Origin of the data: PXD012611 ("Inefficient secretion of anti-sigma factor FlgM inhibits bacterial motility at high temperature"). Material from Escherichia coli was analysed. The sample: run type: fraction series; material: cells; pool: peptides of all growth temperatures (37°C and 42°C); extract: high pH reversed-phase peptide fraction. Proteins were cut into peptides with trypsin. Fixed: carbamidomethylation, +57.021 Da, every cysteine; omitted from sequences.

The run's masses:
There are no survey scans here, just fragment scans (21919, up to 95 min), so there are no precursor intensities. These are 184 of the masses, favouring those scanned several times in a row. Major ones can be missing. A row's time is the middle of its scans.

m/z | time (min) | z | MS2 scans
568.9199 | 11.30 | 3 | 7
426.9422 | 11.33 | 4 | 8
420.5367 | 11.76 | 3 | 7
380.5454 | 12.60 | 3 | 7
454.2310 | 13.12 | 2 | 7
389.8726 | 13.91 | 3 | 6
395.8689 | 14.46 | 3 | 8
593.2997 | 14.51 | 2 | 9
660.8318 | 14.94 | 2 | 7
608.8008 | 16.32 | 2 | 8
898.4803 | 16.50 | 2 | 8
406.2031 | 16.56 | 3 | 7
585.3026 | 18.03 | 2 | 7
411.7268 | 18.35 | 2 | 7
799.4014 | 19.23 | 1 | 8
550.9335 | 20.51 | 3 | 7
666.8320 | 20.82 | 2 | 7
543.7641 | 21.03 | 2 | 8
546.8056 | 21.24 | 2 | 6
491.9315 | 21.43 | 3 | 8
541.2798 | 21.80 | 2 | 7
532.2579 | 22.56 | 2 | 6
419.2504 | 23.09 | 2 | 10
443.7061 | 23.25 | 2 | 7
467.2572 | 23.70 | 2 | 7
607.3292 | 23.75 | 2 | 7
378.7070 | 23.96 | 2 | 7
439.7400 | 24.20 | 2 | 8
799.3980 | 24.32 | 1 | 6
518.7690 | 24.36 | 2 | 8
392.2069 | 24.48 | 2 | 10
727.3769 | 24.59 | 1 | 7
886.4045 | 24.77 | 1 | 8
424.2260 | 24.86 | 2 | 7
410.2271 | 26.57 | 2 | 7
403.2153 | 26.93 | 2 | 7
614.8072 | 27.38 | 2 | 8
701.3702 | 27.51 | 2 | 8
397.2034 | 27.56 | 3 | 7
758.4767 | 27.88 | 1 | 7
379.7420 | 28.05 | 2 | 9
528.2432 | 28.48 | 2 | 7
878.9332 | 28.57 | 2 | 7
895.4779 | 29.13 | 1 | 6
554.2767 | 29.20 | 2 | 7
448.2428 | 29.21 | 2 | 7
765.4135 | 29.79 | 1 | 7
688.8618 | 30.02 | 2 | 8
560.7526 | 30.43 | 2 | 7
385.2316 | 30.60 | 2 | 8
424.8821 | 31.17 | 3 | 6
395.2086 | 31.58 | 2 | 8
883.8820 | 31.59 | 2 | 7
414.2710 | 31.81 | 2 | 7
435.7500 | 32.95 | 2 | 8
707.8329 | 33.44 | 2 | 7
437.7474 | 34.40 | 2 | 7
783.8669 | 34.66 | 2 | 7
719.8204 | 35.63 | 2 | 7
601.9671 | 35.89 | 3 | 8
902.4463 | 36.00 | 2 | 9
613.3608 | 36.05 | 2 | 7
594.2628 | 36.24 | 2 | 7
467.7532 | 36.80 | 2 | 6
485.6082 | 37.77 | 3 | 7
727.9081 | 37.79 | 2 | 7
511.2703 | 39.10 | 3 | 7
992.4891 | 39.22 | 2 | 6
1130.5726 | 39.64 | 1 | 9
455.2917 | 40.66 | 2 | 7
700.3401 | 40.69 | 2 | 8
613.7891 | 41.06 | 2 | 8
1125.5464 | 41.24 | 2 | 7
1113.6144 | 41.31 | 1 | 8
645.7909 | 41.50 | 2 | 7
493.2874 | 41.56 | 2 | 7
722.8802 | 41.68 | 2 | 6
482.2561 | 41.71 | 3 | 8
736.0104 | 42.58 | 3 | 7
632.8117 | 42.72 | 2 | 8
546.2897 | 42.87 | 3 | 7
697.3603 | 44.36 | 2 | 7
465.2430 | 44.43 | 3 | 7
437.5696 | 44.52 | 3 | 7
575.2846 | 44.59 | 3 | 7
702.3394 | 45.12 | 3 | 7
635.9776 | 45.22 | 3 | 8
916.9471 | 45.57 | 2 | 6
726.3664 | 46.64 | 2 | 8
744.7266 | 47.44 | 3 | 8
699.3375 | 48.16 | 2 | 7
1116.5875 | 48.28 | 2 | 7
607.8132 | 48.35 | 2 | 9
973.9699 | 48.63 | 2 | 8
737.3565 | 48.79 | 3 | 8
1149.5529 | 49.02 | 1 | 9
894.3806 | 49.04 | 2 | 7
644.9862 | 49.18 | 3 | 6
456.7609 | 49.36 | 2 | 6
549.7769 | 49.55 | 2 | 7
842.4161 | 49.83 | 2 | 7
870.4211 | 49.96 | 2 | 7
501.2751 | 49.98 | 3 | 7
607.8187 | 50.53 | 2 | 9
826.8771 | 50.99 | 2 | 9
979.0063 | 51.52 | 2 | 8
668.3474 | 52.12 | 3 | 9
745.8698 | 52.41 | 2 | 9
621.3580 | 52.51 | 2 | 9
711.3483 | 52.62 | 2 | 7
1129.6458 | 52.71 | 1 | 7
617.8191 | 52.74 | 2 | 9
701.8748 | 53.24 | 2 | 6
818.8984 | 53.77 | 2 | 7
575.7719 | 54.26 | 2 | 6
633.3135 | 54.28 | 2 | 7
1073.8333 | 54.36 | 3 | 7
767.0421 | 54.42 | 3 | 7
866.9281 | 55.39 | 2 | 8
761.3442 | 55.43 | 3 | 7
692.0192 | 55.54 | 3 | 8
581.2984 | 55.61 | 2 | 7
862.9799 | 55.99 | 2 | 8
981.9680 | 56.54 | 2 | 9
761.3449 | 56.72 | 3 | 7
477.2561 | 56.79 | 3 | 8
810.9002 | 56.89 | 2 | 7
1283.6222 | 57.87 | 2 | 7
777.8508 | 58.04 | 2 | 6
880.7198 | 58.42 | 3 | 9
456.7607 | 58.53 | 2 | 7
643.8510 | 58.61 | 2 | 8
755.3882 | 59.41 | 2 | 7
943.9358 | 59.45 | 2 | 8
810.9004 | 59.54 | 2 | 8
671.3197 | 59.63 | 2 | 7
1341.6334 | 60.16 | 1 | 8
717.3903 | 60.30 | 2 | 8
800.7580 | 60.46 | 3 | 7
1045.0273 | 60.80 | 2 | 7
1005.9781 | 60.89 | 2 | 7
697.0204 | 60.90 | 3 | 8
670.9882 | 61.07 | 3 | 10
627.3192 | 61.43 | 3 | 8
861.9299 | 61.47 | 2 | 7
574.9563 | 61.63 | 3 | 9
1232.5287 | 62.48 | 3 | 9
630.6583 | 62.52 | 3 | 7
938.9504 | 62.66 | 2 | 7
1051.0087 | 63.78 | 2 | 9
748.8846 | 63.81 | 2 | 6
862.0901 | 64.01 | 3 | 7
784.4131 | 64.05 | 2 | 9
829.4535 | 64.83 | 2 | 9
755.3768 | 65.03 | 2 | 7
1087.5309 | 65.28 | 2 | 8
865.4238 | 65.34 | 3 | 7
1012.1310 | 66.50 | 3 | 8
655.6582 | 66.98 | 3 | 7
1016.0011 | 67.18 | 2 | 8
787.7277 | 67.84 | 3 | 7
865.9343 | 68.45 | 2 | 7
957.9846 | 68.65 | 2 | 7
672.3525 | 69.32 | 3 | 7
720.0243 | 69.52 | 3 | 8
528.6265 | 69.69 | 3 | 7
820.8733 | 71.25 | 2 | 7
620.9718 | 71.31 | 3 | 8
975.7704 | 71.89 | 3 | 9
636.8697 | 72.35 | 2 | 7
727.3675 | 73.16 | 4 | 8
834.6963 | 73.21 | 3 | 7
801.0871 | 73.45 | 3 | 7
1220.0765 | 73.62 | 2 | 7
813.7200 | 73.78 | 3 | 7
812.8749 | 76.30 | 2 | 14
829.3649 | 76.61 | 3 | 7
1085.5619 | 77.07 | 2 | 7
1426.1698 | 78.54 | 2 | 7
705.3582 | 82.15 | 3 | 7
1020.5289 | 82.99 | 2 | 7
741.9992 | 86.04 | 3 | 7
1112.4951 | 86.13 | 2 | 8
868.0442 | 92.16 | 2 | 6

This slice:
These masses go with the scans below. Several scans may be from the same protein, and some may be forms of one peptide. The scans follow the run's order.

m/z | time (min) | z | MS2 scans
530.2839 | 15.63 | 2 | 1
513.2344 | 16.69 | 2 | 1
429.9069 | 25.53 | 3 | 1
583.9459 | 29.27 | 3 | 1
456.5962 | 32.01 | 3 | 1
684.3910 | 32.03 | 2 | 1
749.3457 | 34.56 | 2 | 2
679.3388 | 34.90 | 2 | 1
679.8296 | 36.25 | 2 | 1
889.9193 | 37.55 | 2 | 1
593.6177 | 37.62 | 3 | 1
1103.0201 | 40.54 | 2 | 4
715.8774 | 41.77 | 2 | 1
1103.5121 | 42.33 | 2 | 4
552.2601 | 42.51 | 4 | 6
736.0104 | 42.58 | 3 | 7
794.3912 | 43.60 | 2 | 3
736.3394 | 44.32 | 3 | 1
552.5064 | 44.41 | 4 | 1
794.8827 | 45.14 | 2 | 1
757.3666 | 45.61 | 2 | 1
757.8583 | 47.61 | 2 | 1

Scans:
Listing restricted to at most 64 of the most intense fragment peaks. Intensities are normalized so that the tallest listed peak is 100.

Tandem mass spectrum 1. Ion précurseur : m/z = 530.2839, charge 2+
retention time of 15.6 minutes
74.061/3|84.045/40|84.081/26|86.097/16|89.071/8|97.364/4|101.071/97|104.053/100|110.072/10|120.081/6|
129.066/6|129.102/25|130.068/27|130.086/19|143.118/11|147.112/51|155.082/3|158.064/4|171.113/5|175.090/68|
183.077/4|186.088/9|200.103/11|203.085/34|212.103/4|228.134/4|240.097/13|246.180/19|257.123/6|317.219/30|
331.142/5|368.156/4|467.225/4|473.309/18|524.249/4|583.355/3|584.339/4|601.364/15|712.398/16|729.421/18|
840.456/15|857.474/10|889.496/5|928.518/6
Possible peptides: {"MAQQQGVAVK": 0.99}
Protein: NAD-dependent malic enzyme (maeA, Q8XAS9)
Peak identities:
ion	m/z
imm M	104.053
imm Q	101.071
a2	175.090
y1	147.112
imm Q-NH3	84.045
b2	203.085
y3	317.219
imm K-NH3	84.081
y1-H2O	129.102
y1-NH3	130.086
y2	246.180
y7	729.421
y5	473.309
y7-NH3	712.398
y6	601.364
y8-NH3	840.456
int AQ	200.103
int VA-CO	143.118
y8	857.474
int QG	186.088
int QQ	257.123
y9	928.518
b3	331.142
int VA	171.113
y6-NH3	584.339
int GVA	228.134

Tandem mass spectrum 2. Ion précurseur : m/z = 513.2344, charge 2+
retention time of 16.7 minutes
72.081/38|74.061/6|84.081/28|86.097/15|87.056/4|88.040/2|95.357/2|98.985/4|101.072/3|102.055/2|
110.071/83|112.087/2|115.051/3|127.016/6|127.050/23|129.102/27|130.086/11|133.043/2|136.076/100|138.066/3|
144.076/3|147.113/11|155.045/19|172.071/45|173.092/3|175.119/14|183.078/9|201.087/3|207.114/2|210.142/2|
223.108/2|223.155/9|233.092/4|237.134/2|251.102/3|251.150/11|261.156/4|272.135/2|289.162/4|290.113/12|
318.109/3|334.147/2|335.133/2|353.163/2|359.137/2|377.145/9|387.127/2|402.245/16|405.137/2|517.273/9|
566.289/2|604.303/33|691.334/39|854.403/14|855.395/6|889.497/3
Possible peptides: {"GNYSSDLNR": 0.99}
Protein: Long-chain fatty acid transport protein (fadL, Q8XCN6)
Peak identities:
ion	m/z
imm Y	136.076
b2	172.071
y6	691.334
y5	604.303
b2-NH3	155.045
y3	402.245
imm L/I	86.097
y1	175.119
y7	854.403
y4	517.273
int YS-H2O	233.092
imm N	87.056
y2	289.162
a2	144.076
int YS	251.102
b3-NH3	318.109
y2-NH3	272.135
imm R-NH3	112.087
int YS-CO	223.108
b4-NH3	405.137
imm D	88.040
b3	335.133

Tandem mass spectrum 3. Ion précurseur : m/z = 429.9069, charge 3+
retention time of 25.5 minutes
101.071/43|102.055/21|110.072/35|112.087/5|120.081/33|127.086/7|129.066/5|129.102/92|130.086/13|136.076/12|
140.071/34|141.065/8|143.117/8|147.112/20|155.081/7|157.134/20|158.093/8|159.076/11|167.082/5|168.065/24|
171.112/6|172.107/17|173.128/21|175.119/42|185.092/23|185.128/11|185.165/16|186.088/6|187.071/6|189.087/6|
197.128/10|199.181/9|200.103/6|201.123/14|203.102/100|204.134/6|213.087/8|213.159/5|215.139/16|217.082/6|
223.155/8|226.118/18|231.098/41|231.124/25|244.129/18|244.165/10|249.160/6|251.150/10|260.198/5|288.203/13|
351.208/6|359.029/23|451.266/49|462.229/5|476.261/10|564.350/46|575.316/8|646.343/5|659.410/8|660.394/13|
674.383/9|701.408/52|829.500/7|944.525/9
Possible peptides: {"TEIDKHIYLR": 0.99}
Protein: NAD-dependent malic enzyme (maeA, Q8XAS9)
Peak identities:
ion	m/z
a2	203.102
y5	701.408
y3	451.266
y4	564.350
y1	175.119
b2	231.098
imm H	110.072
imm E	102.055
y2	288.203
imm Y	136.076
y7	944.525
b2-H2O	213.087
y1-NH3	158.093
y6	829.500
y5²⁺	351.208
imm R-NH3	112.087

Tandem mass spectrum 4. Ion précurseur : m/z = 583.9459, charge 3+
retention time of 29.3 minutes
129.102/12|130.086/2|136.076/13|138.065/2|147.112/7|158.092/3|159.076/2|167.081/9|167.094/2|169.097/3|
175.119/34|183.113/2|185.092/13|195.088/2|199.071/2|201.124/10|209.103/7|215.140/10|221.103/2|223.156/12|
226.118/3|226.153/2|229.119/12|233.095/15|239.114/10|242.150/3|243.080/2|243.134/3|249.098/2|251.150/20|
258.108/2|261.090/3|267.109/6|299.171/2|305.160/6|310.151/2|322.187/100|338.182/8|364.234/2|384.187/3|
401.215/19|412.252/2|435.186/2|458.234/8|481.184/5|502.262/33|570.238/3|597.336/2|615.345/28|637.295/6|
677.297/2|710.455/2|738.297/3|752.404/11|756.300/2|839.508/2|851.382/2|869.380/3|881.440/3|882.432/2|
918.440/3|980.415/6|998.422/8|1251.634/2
Possible peptides: {"EMTHAGELEHLTPER": 0.99}
Protein: Multifunctional CCA protein (cca, Q8XBL4)
Peak identities:
ion	m/z
y1	175.119
y4	502.262
y5	615.345
y3	401.215
a2	233.095
y6	752.404
b9	998.422
b9-H2O	980.415
b4-H2O	481.184
b8	869.380
y7	881.440
y3-NH3	384.187
y1-NH3	158.092
b2	261.090
b5	570.238
b2-H2O	243.080
y5-H2O²⁺	299.171
int AGE	258.108
int THA	310.151
y11	1251.634
b7	756.300
y5-H2O	597.336

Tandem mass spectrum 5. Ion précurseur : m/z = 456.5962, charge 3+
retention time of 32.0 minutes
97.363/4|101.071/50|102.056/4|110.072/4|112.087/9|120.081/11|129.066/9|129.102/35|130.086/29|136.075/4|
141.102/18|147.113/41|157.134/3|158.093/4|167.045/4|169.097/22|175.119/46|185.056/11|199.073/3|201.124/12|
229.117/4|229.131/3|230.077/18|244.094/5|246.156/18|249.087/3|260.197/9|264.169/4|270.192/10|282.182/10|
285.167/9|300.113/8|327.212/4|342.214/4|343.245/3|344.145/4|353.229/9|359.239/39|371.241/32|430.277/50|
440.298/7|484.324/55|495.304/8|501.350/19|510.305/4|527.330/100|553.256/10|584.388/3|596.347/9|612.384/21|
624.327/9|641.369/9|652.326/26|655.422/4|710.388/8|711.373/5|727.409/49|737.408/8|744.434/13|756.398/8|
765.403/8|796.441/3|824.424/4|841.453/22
Possible peptides: {"RLTLQDNPAIAR": 0.99}
Protein: Uncharacterized N-acetyltransferase YjgM (yjgM, P39337)
Peak identities:
ion	m/z
y5	527.330
b4	484.324
y4	430.277
imm Q	101.071
b6	727.409
y1	175.119
y3	359.239
b3	371.241
b7	841.453
int PA	169.097
b5	612.384
int DN	230.077
y2	246.156
int PA-CO	141.102
b2	270.192
int PAI	282.182
y6	641.369
b3-H2O	353.229
imm R-NH3	112.087
y7	756.398
b6-NH3	710.388
int QD	244.094
b7-NH3	824.424
y5-NH3	510.305
y5²⁺	264.169
y3-NH3	342.214
y1-NH3	158.093
a5	584.388
a3	343.245
y2-NH3	229.131

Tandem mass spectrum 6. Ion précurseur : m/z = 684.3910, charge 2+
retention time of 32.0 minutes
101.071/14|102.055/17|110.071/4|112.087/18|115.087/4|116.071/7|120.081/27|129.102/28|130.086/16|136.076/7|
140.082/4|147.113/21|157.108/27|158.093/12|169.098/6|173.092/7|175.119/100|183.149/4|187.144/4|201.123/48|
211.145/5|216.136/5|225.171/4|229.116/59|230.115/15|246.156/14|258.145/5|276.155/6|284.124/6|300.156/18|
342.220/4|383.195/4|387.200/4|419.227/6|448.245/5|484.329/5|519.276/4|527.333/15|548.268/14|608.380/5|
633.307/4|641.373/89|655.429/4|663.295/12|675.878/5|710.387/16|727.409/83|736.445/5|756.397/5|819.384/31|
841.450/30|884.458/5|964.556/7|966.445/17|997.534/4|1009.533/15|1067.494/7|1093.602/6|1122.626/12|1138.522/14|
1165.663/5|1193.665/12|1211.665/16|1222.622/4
The same neutral mass as scan 5, at another charge and at about the same time. Shared peaks include that scan's b4, b6, b7, y1, y2, y5, y6 and y7.
Possible peptides: {"RLTLQDNPAIAR": 0.99}
Protein: Uncharacterized N-acetyltransferase YjgM (yjgM, P39337)
Peak identities:
ion	m/z
y1	175.119
y6	641.373
b6	727.409
b7	841.450
y1-H2O	157.108
imm R-NH3	112.087
y11	1211.665
b6-NH3	710.387
b9	1009.533
y5	527.333
imm Q	101.071
y2	246.156
b11	1193.665
y1-NH3	158.093
b10	1122.626
int PA	169.098
p-NH3²⁺	675.878
b4	484.329
y7	756.397
a11	1165.663
y8	884.458
y9	997.534

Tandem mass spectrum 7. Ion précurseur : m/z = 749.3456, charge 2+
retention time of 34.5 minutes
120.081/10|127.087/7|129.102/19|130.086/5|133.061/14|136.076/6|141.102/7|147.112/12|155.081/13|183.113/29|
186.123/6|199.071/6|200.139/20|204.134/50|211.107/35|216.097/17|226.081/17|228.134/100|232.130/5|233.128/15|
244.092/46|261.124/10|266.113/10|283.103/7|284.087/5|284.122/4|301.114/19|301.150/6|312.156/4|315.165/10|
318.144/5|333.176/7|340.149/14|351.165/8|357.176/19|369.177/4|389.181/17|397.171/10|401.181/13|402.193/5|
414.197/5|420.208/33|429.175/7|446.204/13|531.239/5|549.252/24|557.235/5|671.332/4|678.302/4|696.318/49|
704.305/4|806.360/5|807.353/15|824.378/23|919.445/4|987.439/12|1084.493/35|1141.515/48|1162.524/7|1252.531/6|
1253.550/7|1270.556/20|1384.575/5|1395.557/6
Possible peptides: {"INEGPYQFESEGK": 0.99}
Protein: Long-chain fatty acid transport protein (fadL, Q8XCN6)
Peak identities:
ion	m/z
b2	228.134
y2	204.134
y6	696.318
y10	1141.515
int NE	244.092
y9	1084.493
b2-NH3	211.107
y4	420.208
y5	549.252
y7	824.378
a2	200.139
y11	1270.556
int NEG	301.114
b3	357.176
y1-H2O	129.102
int PYQ	389.181
int NE-CO	216.097
int NE-H2O	226.081
int PY-CO	233.128
y7-NH3	807.353
b3-NH3	340.149
int GP	155.081
int GPYQ	446.204
y1	147.112
y8	987.439
b4-NH3	397.171
y3-H2O	315.165
int EGP-H2O	266.113
imm F	120.081
int PY	261.124
int GP-CO	127.087
int NEG-H2O	283.103
y3	333.176
y2-H2O	186.123
imm Y	136.076
y5-H2O	531.239
y4-H2O	402.193
y1-NH3	130.086
y7-H2O	806.360
b4	414.197
int GPY	318.144
y6-H2O	678.302
int EGP	284.122

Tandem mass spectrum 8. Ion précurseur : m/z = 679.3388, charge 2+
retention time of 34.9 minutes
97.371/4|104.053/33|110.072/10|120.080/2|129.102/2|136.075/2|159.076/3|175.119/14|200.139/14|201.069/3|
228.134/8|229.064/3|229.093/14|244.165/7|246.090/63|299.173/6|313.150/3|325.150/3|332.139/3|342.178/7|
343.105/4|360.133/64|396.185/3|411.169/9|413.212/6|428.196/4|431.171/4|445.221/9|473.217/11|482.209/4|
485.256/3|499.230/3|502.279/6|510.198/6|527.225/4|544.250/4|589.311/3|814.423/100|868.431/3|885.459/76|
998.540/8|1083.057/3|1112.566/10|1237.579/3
Possible peptides: {"MNNIAPQSPVMR": 0.99}
Protein: Uncharacterized N-acetyltransferase YjgM (yjgM, P39337)
Peak identities:
ion	m/z
y7	814.423
y8	885.459
b3	360.133
b2	246.090
imm M	104.053
int NI-CO	200.139
y1	175.119
int NN	229.093
b4	473.217
a4	445.221
y9	998.540
int NI	228.134
int NNI	342.178
y4	502.279
int NIA	299.173
int NNIA	413.212
b3-NH3	343.105
b5	544.250
b5-NH3	527.225
b2-NH3	229.064
y4-NH3	485.256
int PQS	313.150
a3	332.139
y5	589.311
y8-NH3	868.431

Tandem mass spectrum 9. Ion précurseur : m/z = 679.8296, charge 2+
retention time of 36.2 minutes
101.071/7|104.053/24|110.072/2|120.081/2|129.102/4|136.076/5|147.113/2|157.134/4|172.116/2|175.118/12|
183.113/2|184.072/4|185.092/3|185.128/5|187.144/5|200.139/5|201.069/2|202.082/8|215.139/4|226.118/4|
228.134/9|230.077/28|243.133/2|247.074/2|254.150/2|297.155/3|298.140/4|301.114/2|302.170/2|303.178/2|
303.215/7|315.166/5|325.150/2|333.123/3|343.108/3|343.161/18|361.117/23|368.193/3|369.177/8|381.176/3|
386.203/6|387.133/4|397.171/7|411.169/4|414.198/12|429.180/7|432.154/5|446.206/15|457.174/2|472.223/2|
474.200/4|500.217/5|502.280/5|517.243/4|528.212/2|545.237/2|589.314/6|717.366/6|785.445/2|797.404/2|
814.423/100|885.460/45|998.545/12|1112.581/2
Relative to scan 8, this peptide measures about 0.98 Da heavier. The peaks in common include that scan's y1, y4, y5, y7, y8 and y9. Moved by the same mass: scan 8's b2 to 247.074, b3 to 361.117, b4 to 474.200, b5 to 545.237.
Possible peptides: {"MN[Deamidated]NIAPQSPVMR": 0.98}
Protein: Uncharacterized N-acetyltransferase YjgM (yjgM, P39337)
Peak identities:
ion	m/z
y7	814.423
y8	885.460
int N[Deamidated]N	230.077
imm M	104.053
b3	361.117
int N[Deamidated]NI	343.161
a4	446.206
y1	175.118
int N[Deamidated]NIA	414.198
y9	998.545
int NI	228.134
int N[Deamidated]N-CO	202.082
imm Q	101.071
y6	717.366
y5	589.314
y4	502.280
int NI-CO	200.139
int IA	185.128
b4	474.200
int PQ	226.118
a5	517.243
int IA-CO	157.134
a3	333.123
int APQ	297.155
b3-H2O	343.108
int SP	185.092
b2	247.074
b5-NH3	528.212
y7-NH3	797.404
b4-NH3	457.174
b5	545.237
y10	1112.581

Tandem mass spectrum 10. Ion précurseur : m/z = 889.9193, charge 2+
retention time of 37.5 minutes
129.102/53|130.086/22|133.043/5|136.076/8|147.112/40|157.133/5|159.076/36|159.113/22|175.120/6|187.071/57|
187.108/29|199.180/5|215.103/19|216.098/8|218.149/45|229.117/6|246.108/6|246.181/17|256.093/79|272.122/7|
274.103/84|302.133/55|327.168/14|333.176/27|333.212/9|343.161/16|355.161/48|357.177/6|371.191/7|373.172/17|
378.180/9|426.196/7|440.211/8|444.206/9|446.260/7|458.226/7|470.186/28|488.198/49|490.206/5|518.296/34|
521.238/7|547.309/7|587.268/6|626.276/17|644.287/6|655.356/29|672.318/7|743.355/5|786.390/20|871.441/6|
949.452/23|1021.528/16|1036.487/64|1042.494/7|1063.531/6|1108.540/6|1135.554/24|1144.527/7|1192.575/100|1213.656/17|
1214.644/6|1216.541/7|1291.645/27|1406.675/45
Possible peptides: {"DASVDVGVSYMHGQSVK": 0.99}
Protein: Long-chain fatty acid transport protein (fadL, Q8XCN6)
Peak identities:
ion	m/z
y11	1192.575
b3	274.103
b3-H2O	256.093
y9	1036.487
b2	187.071
int SVD	302.133
y1-H2O	129.102
b5	488.198
b4-H2O	355.161
y13	1406.675
y1	147.112
a2	159.076
y5	518.296
y6	655.356
int SV	187.108
b5-H2O	470.186
y12	1291.645
y10	1135.554
y8	949.452
y1-NH3	130.086
int SV-CO	159.113
y7	786.390
int VD	215.103
y2	246.181
b4	373.172
b7-H2O	626.276
y3	333.212
int QS	216.098
imm Y	136.076
int DVG	272.122
int VDVG	371.191
b7	644.287
a3	246.108
b6	587.268
b8	743.355

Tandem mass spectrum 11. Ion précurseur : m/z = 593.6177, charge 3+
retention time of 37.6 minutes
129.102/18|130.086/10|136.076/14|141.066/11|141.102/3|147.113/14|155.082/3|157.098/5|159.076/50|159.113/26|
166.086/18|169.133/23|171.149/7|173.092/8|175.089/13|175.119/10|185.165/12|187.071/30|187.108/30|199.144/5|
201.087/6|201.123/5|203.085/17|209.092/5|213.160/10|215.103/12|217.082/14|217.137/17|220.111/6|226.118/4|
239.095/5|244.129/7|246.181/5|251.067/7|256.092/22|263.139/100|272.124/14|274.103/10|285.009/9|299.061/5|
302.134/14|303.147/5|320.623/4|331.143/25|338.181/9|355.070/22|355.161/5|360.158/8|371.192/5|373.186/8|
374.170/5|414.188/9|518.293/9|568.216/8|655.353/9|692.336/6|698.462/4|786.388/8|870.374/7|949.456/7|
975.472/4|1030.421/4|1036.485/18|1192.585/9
The same neutral mass as scan 10, at another charge and at about the same time. The peaks in common include that scan's y1, y2, y5, y6, y7, y8, y9 and y11.
Possible peptides: {"DASVDVGVSYMHGQSVK": 0.99}
Protein: Long-chain fatty acid transport protein (fadL, Q8XCN6)
Peak identities:
ion	m/z
a2	159.076
b2	187.071
b3-H2O	256.092
y1-H2O	129.102
y9	1036.485
int DVG	272.124
y1	147.113
int SVD	302.134
imm Y	136.076
b3	274.103
y1-NH3	130.086
y5	518.293
y6	655.353
y11	1192.585
y7	786.388
int GVS	244.129
y8	949.456
b4-H2O	355.161
y2	246.181
int VDVG	371.192
int GVS-H2O	226.118

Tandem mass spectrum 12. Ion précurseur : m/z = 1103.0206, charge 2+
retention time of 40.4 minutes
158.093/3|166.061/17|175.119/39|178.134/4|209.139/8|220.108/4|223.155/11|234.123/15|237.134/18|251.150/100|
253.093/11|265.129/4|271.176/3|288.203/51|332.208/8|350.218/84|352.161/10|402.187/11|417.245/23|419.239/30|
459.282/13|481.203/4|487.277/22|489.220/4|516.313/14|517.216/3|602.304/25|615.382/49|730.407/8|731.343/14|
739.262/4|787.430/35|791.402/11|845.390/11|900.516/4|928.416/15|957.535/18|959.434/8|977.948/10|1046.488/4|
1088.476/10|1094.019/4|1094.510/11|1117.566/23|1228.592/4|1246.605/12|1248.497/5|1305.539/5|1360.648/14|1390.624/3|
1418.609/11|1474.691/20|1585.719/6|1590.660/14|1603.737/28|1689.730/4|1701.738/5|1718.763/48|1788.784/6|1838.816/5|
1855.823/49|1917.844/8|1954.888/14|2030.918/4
Possible peptides: {"LHVHDENNECGIGDVVEIR": 0.99}
Protein: Small ribosomal subunit protein uS17 (rpsQ, P0AG65)
Peak identities:
ion	m/z
b2	251.150
b3	350.218
y2	288.203
y16	1855.823
y5	615.382
y15	1718.763
y1	175.119
y7	787.430
y14	1603.737
b5	602.304
y10	1117.566
y3	417.245
b4	487.277
y13	1474.691
int HV	237.134
y9	957.535
y16²⁺	928.416
b6	731.343
y17	1954.888
y12	1360.648
y4	516.313
b14	1590.660
a4	459.282
y11	1246.605
b12	1418.609
a2	223.155
int HD	253.093
b7	845.390
p-NH3²⁺	1094.510
y17²⁺	977.948
int VHD	352.161
b9	1088.476
b8	959.434
b3-H2O	332.208
y6	730.407
b17	1917.844
int HV-CO	209.139
y14-H2O	1585.719
b16	1788.784
b10	1248.497
y15-NH3	1701.738
y8	900.516
int VHDE	481.203
b15	1689.730
b18	2030.918
p-H2O²⁺	1094.019
int HVHD	489.220
y11-H2O	1228.592
a12	1390.624
y1-NH3	158.093
y2-NH3	271.176

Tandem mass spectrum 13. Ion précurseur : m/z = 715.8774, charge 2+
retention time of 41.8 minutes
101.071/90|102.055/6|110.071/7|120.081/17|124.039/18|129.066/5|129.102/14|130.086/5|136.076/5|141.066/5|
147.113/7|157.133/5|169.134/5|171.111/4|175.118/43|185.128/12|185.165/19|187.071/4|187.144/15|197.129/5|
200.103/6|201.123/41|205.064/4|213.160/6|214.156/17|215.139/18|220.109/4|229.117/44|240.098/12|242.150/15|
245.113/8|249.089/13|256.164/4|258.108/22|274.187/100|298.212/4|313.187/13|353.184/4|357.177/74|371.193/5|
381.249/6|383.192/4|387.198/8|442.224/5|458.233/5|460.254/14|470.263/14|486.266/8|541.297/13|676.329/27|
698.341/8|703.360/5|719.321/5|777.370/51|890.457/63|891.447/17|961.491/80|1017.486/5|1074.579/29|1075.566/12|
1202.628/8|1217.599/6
Possible peptides: {"VEQLALTSEADVR": 0.99}
Protein: Multifunctional CCA protein (cca, Q8XBL4)
Peak identities:
ion	m/z
y2	274.187
imm Q	101.071
y9	961.491
b3	357.177
y8	890.457
y7	777.370
b2	229.117
y1	175.118
a2	201.123
y10	1074.579
y6	676.329
int EQ	258.108
int LT	215.139
int QL-CO	214.156
int QL	242.150
int LT-CO	187.144
b4	470.263
y4	460.254
b5	541.297
int QLA	313.187
int EQ-H2O	240.098
int LA	185.128
y11	1202.628
imm E	102.055
int EQL	371.193
int LA-CO	157.133
int LT-H2O	197.129
int LAL	298.212
int AD	187.071
int EQL-H2O	353.184

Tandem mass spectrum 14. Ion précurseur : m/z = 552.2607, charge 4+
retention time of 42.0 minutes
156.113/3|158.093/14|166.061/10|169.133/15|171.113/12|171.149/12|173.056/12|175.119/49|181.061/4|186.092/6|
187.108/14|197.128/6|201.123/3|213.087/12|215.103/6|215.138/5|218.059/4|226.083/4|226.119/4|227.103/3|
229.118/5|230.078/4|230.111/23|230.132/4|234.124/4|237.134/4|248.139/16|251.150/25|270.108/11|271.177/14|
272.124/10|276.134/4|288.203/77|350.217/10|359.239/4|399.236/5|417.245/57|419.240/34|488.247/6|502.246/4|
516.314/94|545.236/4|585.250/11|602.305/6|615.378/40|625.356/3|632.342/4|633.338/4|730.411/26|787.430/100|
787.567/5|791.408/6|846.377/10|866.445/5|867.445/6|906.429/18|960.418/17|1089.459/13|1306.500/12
Relative to scan 12, this peptide measures about 0.99 Da heavier. Shared peaks include scan 12's b5, y1, y2, y3, y4, y5, y6 and y7. Moved by the same mass: that scan's b7 to 846.377, b8 to 960.418, b9 to 1089.459.
Possible peptides: {"LHVHDEN[Deamidated]NECGIGDVVEIR": 0.85, "LHVHDENN[Deamidated]ECGIGDVVEIR": 0.15}
Protein: Small ribosomal subunit protein uS17 (rpsQ, P0AG65)
Peak identities (best match):
ion	m/z
y7	787.430
y4	516.314
y2	288.203
y3	417.245
y1	175.119
y5	615.378
y6	730.411
b2	251.150
b8	960.418
int DV-CO	187.108
y2-NH3	271.177
y1-NH3	158.093
b9	1089.459
int GD	173.056
b11	1306.500
int GI	171.113
b7	846.377
int GDV	272.124
b3	350.217
int DV	215.103
b5	602.305
int VE	229.118
y3-H2O	399.236
int CG	218.059
int N[Deamidated]N	230.078
b9²⁺	545.236
int HV	237.134
int VE-CO	201.123

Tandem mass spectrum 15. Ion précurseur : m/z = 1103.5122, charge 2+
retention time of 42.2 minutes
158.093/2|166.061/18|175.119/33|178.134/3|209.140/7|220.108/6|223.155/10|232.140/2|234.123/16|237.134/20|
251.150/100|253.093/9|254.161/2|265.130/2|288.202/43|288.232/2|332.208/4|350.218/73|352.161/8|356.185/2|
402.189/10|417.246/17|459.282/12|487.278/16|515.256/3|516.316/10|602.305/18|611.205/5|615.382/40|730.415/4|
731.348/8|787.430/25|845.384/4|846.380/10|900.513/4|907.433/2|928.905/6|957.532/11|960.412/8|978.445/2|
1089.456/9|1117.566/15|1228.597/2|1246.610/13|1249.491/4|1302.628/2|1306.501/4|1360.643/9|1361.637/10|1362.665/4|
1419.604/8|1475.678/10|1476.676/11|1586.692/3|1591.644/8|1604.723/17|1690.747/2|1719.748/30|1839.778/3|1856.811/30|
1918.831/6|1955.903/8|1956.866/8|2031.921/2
The same neutral mass as scan 14, in a different charge state and at about the same time. A modification may sit on another residue here, which would move the fragments between the two sites. Shared peaks include scan 14's b11, y1, y2, y3, y4, y5, y6 and y7.
Possible peptides: {"LHVHDENN[Deamidated]ECGIGDVVEIR": 0.85, "LHVHDEN[Deamidated]NECGIGDVVEIR": 0.10}
Protein: Small ribosomal subunit protein uS17 (rpsQ, P0AG65)
Peak identities (best match):
ion	m/z
b2	251.150
b3	350.218
y2	288.202
y5	615.382
y1	175.119
y16	1856.811
y15	1719.748
y7	787.430
int HV	237.134
b5	602.305
y14	1604.723
y3	417.246
b4	487.278
y10	1117.566
y11	1246.610
a4	459.282
y9	957.532
y13 13C	1476.676
y12	1361.637
y13	1475.678
y4	516.316
a2	223.155
b9	1089.456
int HD	253.093
b8	960.412
b14	1591.644
b12	1419.604
int VHD	352.161
b6	731.348
int HV-CO	209.140
b17	1918.831
y16²⁺	928.905
y6	730.415
b11	1306.501
b7	845.384
b3-H2O	332.208
y8	900.513
b10	1249.491
y16-NH3	1839.778
b18	2031.921
y1-NH3	158.093
y11-H2O	1228.597
y17²⁺	978.445

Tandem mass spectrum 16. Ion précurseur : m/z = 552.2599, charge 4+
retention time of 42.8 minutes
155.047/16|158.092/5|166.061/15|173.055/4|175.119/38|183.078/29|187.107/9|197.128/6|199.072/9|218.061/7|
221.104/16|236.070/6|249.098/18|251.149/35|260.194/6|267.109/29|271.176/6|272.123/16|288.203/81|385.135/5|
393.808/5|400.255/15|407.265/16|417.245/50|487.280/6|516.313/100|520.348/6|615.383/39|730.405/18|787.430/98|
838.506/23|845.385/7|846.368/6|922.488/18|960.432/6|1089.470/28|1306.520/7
Same neutral mass as scan 15, in a different charge state. A modification may sit on another residue here, which would move the fragments between the two sites. Shared peaks include scan 15's b11, y1, y2, y3, y4, y5, y6 and y7.
Possible peptides: {"LHVHDEN[Deamidated]NECGIGDVVEIR": 0.50, "LHVHDENN[Deamidated]ECGIGDVVEIR": 0.45}
Protein: Small ribosomal subunit protein uS17 (rpsQ, P0AG65)
Peak identities (best match):
ion	m/z
y4	516.313
y7	787.430
y2	288.203
y3	417.245
y5	615.383
y1	175.119
b2	251.149
b9	1089.470
y6	730.405
int GDV	272.123
b11	1306.520
int CG	218.061
y2-NH3	271.176
b8	960.432
b7	846.368
b4	487.280
y1-NH3	158.092
int GD	173.055

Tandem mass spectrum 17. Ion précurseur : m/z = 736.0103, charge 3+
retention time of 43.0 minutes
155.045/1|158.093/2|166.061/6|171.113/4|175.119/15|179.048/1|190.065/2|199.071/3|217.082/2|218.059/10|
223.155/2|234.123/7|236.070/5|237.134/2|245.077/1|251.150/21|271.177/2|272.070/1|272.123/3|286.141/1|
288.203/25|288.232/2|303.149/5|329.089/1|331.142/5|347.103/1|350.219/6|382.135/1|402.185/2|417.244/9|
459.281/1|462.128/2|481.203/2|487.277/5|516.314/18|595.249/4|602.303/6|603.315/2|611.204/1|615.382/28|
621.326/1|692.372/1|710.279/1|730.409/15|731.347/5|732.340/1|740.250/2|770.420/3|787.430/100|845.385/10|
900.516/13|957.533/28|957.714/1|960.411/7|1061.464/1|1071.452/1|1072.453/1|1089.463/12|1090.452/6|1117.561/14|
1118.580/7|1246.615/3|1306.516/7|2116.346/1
Same neutral mass as scan 15, at another charge. The peaks in common include that scan's y4, y5, y6, y7, y8, y9, y10 and y11.
Possible peptides: {"LHVHDENN[Deamidated]ECGIGDVVEIR": 0.95, "LHVHDEN[Deamidated]NECGIGDVVEIR": 0.05}
Protein: Small ribosomal subunit protein uS17 (rpsQ, P0AG65)
Peak identities (best match):
ion	m/z
y7	787.430
y9	957.533
y5	615.382
y2	288.203
b2	251.150
y4	516.314
y1	175.119
y6	730.409
y10	1117.561
y8	900.516
b9	1089.463
b7	845.385
int CG	218.059
y3	417.244
b8	960.411
b11	1306.516
b5	602.303
b3	350.219
b6	731.347
b4	487.277
int CGI	331.142
int GI	171.113
y11	1246.615
int GDV	272.123
int CG-CO	190.065
int DE-CO	217.082
a2	223.155
int HV	237.134
y1-NH3	158.093
y2-NH3	271.177
int VHDE	481.203
int N[Deamidated]ECG	462.128
int DE	245.077
b9-H2O 13C	1072.453
int ECG	347.103
a4	459.281
a9	1061.464
int HDE	382.135
int ECG-H2O	329.089
b9-H2O	1071.452
int IGD	286.141

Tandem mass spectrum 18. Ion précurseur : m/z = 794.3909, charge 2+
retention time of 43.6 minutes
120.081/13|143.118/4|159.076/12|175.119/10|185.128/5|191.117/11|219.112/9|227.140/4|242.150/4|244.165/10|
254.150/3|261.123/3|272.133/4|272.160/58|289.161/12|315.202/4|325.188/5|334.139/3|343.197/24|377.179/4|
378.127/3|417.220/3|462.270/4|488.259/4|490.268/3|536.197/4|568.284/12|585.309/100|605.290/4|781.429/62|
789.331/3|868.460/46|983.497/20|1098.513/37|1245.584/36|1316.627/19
Possible peptides: {"TGIAFDDSPVPAQNR": 0.99}
Protein: Long-chain fatty acid transport protein (fadL, Q8XCN6)
Peak identities:
ion	m/z
y5	585.309
y7	781.429
b3	272.160
y8	868.460
y10	1098.513
y11	1245.584
b4	343.197
y9	983.497
y12	1316.627
imm F	120.081
b2	159.076
y2	289.161
y5-NH3	568.284
int AF-CO	191.117
a3	244.165
y1	175.119
int AF	219.112
b4-H2O	325.188
int IA	185.128
a4	315.202
a5	462.270
y2-NH3	272.133
b6	605.290
y4	488.259
int GIA	242.150
b3-H2O	254.150
b8-H2O	789.331
int AFD	334.139
y3	417.220
int FDD	378.127
b5	490.268

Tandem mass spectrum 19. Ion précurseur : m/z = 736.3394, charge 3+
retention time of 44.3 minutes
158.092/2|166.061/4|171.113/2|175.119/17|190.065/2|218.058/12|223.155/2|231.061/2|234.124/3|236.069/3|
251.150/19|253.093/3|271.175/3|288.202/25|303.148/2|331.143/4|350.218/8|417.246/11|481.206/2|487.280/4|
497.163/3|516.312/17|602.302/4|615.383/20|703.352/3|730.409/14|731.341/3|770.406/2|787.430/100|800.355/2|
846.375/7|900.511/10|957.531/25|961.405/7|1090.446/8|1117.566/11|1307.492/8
Compared with scan 14, the neutral mass is about 0.98 Da heavier. The peaks in common include that scan's b7, y1, y2, y3, y4, y5, y6 and y7. Shifted by that mass: that scan's b8 to 961.405, b9 to 1090.446, b11 to 1307.492.
Possible peptides: {"LHVHDEN[Deamidated]N[Deamidated]ECGIGDVVEIR": 0.99}
Protein: Small ribosomal subunit protein uS17 (rpsQ, P0AG65)
Peak identities:
ion	m/z
y7	787.430
y9	957.531
y2	288.202
y5	615.383
b2	251.150
y4	516.312
y1	175.119
y6	730.409
int CG	218.058
y3	417.246
y10	1117.566
y8	900.511
b3	350.218
b9	1090.446
b11	1307.492
b7	846.375
b8	961.405
b4	487.280
b5	602.302
int CGI	331.143
int HD	253.093
b6	731.341
int HDEN[Deamidated]	497.163
y2-NH3	271.175
a6	703.352
b8²⁺	481.206
a2	223.155
y7-NH3	770.406
int GI	171.113
int CG-CO	190.065
int N[Deamidated]N[Deamidated]	231.061
y1-NH3	158.092

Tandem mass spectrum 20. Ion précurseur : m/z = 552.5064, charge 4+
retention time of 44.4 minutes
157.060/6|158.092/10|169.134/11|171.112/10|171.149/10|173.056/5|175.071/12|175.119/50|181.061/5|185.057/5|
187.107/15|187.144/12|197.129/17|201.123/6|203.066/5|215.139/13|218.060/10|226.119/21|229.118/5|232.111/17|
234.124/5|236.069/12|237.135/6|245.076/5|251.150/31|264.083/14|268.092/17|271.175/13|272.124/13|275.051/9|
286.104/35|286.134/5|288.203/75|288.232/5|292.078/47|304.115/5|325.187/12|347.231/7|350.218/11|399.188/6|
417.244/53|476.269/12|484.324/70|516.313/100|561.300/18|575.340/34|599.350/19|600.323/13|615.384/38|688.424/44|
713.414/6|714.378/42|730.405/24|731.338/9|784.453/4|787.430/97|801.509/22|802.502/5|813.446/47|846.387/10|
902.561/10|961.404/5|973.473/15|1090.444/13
The same neutral mass as scan 19, at another charge and at about the same time. The peaks in common include scan 19's b9, y1, y2, y3, y4, y5, y6 and y7.
Possible peptides: {"LHVHDEN[Deamidated]N[Deamidated]ECGIGDVVEIR": 0.95}
Protein: Small ribosomal subunit protein uS17 (rpsQ, P0AG65)
Peak identities:
ion	m/z
y4	516.313
y7	787.430
y2	288.203
y3	417.244
y1	175.119
y5	615.384
b2	251.150
y6	730.405
y2-NH3	271.175
b9	1090.444
int GDV	272.124
b3	350.218
y1-NH3	158.092
int GI	171.112
int CG	218.060
b6	731.338
int HV	237.135
int VE-CO	201.123
int VE	229.118
b8	961.404
int GD	173.056
int DE	245.076

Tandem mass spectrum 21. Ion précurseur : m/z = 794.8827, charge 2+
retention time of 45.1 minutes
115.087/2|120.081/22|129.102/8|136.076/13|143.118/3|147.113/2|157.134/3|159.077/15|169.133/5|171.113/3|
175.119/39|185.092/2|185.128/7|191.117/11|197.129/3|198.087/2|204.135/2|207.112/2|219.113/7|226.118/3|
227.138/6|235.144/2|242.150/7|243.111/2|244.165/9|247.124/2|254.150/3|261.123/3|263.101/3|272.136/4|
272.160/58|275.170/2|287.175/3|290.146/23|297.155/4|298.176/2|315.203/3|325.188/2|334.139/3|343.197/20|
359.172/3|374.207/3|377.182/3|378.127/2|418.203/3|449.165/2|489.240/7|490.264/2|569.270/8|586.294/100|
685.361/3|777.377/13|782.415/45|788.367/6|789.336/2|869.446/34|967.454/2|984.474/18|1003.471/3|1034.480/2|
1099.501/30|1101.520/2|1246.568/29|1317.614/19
Against scan 18, this peptide measures about 0.98 Da heavier. Recurring here: that scan's b2, b3, b4, b5 and y1. Shifted by that mass: scan 18's y2 to 290.146, y3 to 418.203, y4 to 489.240, y5 to 586.294, y7 to 782.415.
Possible peptides: {"TGIAFDDSPVPAQN[Deamidated]R": 0.99}
Protein: Long-chain fatty acid transport protein (fadL, Q8XCN6)
Peak identities:
ion	m/z
y5	586.294
b3	272.160
y7	782.415
y1	175.119
y8	869.446
y10	1099.501
y11	1246.568
y2	290.146
imm F	120.081
b4	343.197
y12	1317.614
y9	984.474
b2	159.077
int AF-CO	191.117
a3	244.165
y5-NH3	569.270
int IA	185.128
int GIA	242.150
int AF	219.113
y4	489.240
int PV-CO	169.133
y2-H2O	272.136
int PAQ	297.155
a4	315.203
b3-H2O	254.150
int AFD	334.139
y3	418.203
y6	685.361
b10	1003.471
int GI-CO	143.118
int PV	197.129
int GI	171.113
int FD	263.101
int IA-CO	157.134
b5	490.264
b4-H2O	325.188
int AFDD	449.165
int FDD	378.127
int SP	185.092
y9-NH3	967.454
b8-H2O	789.336

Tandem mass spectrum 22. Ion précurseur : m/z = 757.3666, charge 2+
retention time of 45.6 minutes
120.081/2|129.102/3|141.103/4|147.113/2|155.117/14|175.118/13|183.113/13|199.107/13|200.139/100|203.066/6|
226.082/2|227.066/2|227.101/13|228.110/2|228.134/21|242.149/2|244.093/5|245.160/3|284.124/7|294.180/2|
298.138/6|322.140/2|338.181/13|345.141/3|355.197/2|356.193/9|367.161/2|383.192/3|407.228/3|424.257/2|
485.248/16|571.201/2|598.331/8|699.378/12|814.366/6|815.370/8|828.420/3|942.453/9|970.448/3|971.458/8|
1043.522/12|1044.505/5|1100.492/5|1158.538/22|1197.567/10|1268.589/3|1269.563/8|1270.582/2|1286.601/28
Possible peptides: {"NIQDTNETLFYR": 0.99}
Protein: NAD-dependent malic enzyme (maeA, Q8XAS9)
Peak identities:
ion	m/z
a2	200.139
y10	1286.601
y9	1158.538
b2	228.134
y3	485.248
y2	338.181
y1	175.118
y8	1043.522
y5	699.378
y7	942.453
b3	356.193
y10-NH3	1269.563
y4	598.331
int QD	244.093
y6	828.420
y10-H2O	1268.589
int QDT	345.141
int IQ	242.149
imm F	120.081

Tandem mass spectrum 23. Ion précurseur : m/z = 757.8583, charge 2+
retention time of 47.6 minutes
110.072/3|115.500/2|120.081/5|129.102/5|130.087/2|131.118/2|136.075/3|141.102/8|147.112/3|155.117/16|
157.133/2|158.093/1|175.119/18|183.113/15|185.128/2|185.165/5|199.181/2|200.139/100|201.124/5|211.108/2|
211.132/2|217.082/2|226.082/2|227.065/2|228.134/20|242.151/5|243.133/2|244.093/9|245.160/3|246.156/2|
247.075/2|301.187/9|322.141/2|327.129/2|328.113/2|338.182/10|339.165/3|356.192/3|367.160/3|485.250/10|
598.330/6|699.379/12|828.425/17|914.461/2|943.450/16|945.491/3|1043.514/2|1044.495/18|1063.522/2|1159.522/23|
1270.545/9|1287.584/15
Relative to scan 22, the neutral mass is about 0.98 Da heavier. Recurring here: that scan's b2, b3, y1, y2, y3, y4, y5 and y6. Shifted by that mass: that scan's y7 to 943.450, y8 to 1044.495, y9 to 1159.522, y10 to 1287.584.
Possible peptides: {"NIQDTN[Deamidated]ETLFYR": 0.99}
Protein: NAD-dependent malic enzyme (maeA, Q8XAS9)
Peak identities:
ion	m/z
a2	200.139
y9	1159.522
b2	228.134
y1	175.119
y8	1044.495
y6	828.425
y7	943.450
y10	1287.584
y5	699.379
y2	338.182
y3	485.250
int QD	244.093
y10-NH3	1270.545
y4	598.330
int IQ	242.151
imm F	120.081
b3	356.192
imm Y	136.075
b3-NH3	339.165
int DT	217.082
b2-NH3	211.108
y1-NH3	158.093

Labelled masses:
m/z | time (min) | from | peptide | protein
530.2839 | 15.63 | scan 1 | MAQQQGVAVK | maeA
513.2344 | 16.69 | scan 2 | GNYSSDLNR | fadL
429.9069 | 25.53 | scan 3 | TEIDKHIYLR | maeA
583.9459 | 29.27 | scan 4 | EMTHAGELEHLTPER | cca
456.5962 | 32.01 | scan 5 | RLTLQDNPAIAR | yjgM
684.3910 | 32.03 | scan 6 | RLTLQDNPAIAR | yjgM
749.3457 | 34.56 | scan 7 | INEGPYQFESEGK | fadL
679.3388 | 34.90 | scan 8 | MNNIAPQSPVMR | yjgM
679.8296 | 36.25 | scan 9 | MN[Deamidated]NIAPQSPVMR | yjgM
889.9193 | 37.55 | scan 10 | DASVDVGVSYMHGQSVK | fadL
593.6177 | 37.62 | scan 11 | DASVDVGVSYMHGQSVK | fadL
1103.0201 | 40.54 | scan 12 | LHVHDENNECGIGDVVEIR | rpsQ
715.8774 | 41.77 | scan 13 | VEQLALTSEADVR | cca
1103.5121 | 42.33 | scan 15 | LHVHDENN[Deamidated]ECGIGDVVEIR (site uncertain) | rpsQ
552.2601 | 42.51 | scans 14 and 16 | LHVHDEN[Deamidated]NECGIGDVVEIR (site uncertain) | rpsQ
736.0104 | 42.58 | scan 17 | LHVHDENN[Deamidated]ECGIGDVVEIR (site uncertain) | rpsQ
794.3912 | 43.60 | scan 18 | TGIAFDDSPVPAQNR | fadL
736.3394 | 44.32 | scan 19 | LHVHDEN[Deamidated]N[Deamidated]ECGIGDVVEIR | rpsQ
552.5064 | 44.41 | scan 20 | LHVHDEN[Deamidated]N[Deamidated]ECGIGDVVEIR | rpsQ
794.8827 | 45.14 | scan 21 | TGIAFDDSPVPAQN[Deamidated]R | fadL
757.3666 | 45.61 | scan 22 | NIQDTNETLFYR | maeA
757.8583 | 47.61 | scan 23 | NIQDTN[Deamidated]ETLFYR | maeA

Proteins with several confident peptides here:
- Scans 1, 3, 22 and 23: 3 peptides of NAD-dependent malic enzyme (maeA, Q8XAS9). These scans cover residues 69-90 and 529-538 of its 565 residues.
- Scans 2, 7, 10, 11, 18 and 21: 4 peptides of Long-chain fatty acid transport protein (fadL, Q8XCN6). These scans cover residues 262-270, 368-382 and 405-434 of its 446 residues.
- Scans 4 and 13: 2 peptides of Multifunctional CCA protein (cca, Q8XBL4). These scans cover residues 162-176 and 335-347 of its 412 residues.
- Scans 5, 6, 8 and 9: 2 peptides of Uncharacterized N-acetyltransferase YjgM (yjgM, P39337). These scans cover residues 1-24 of its 167 residues.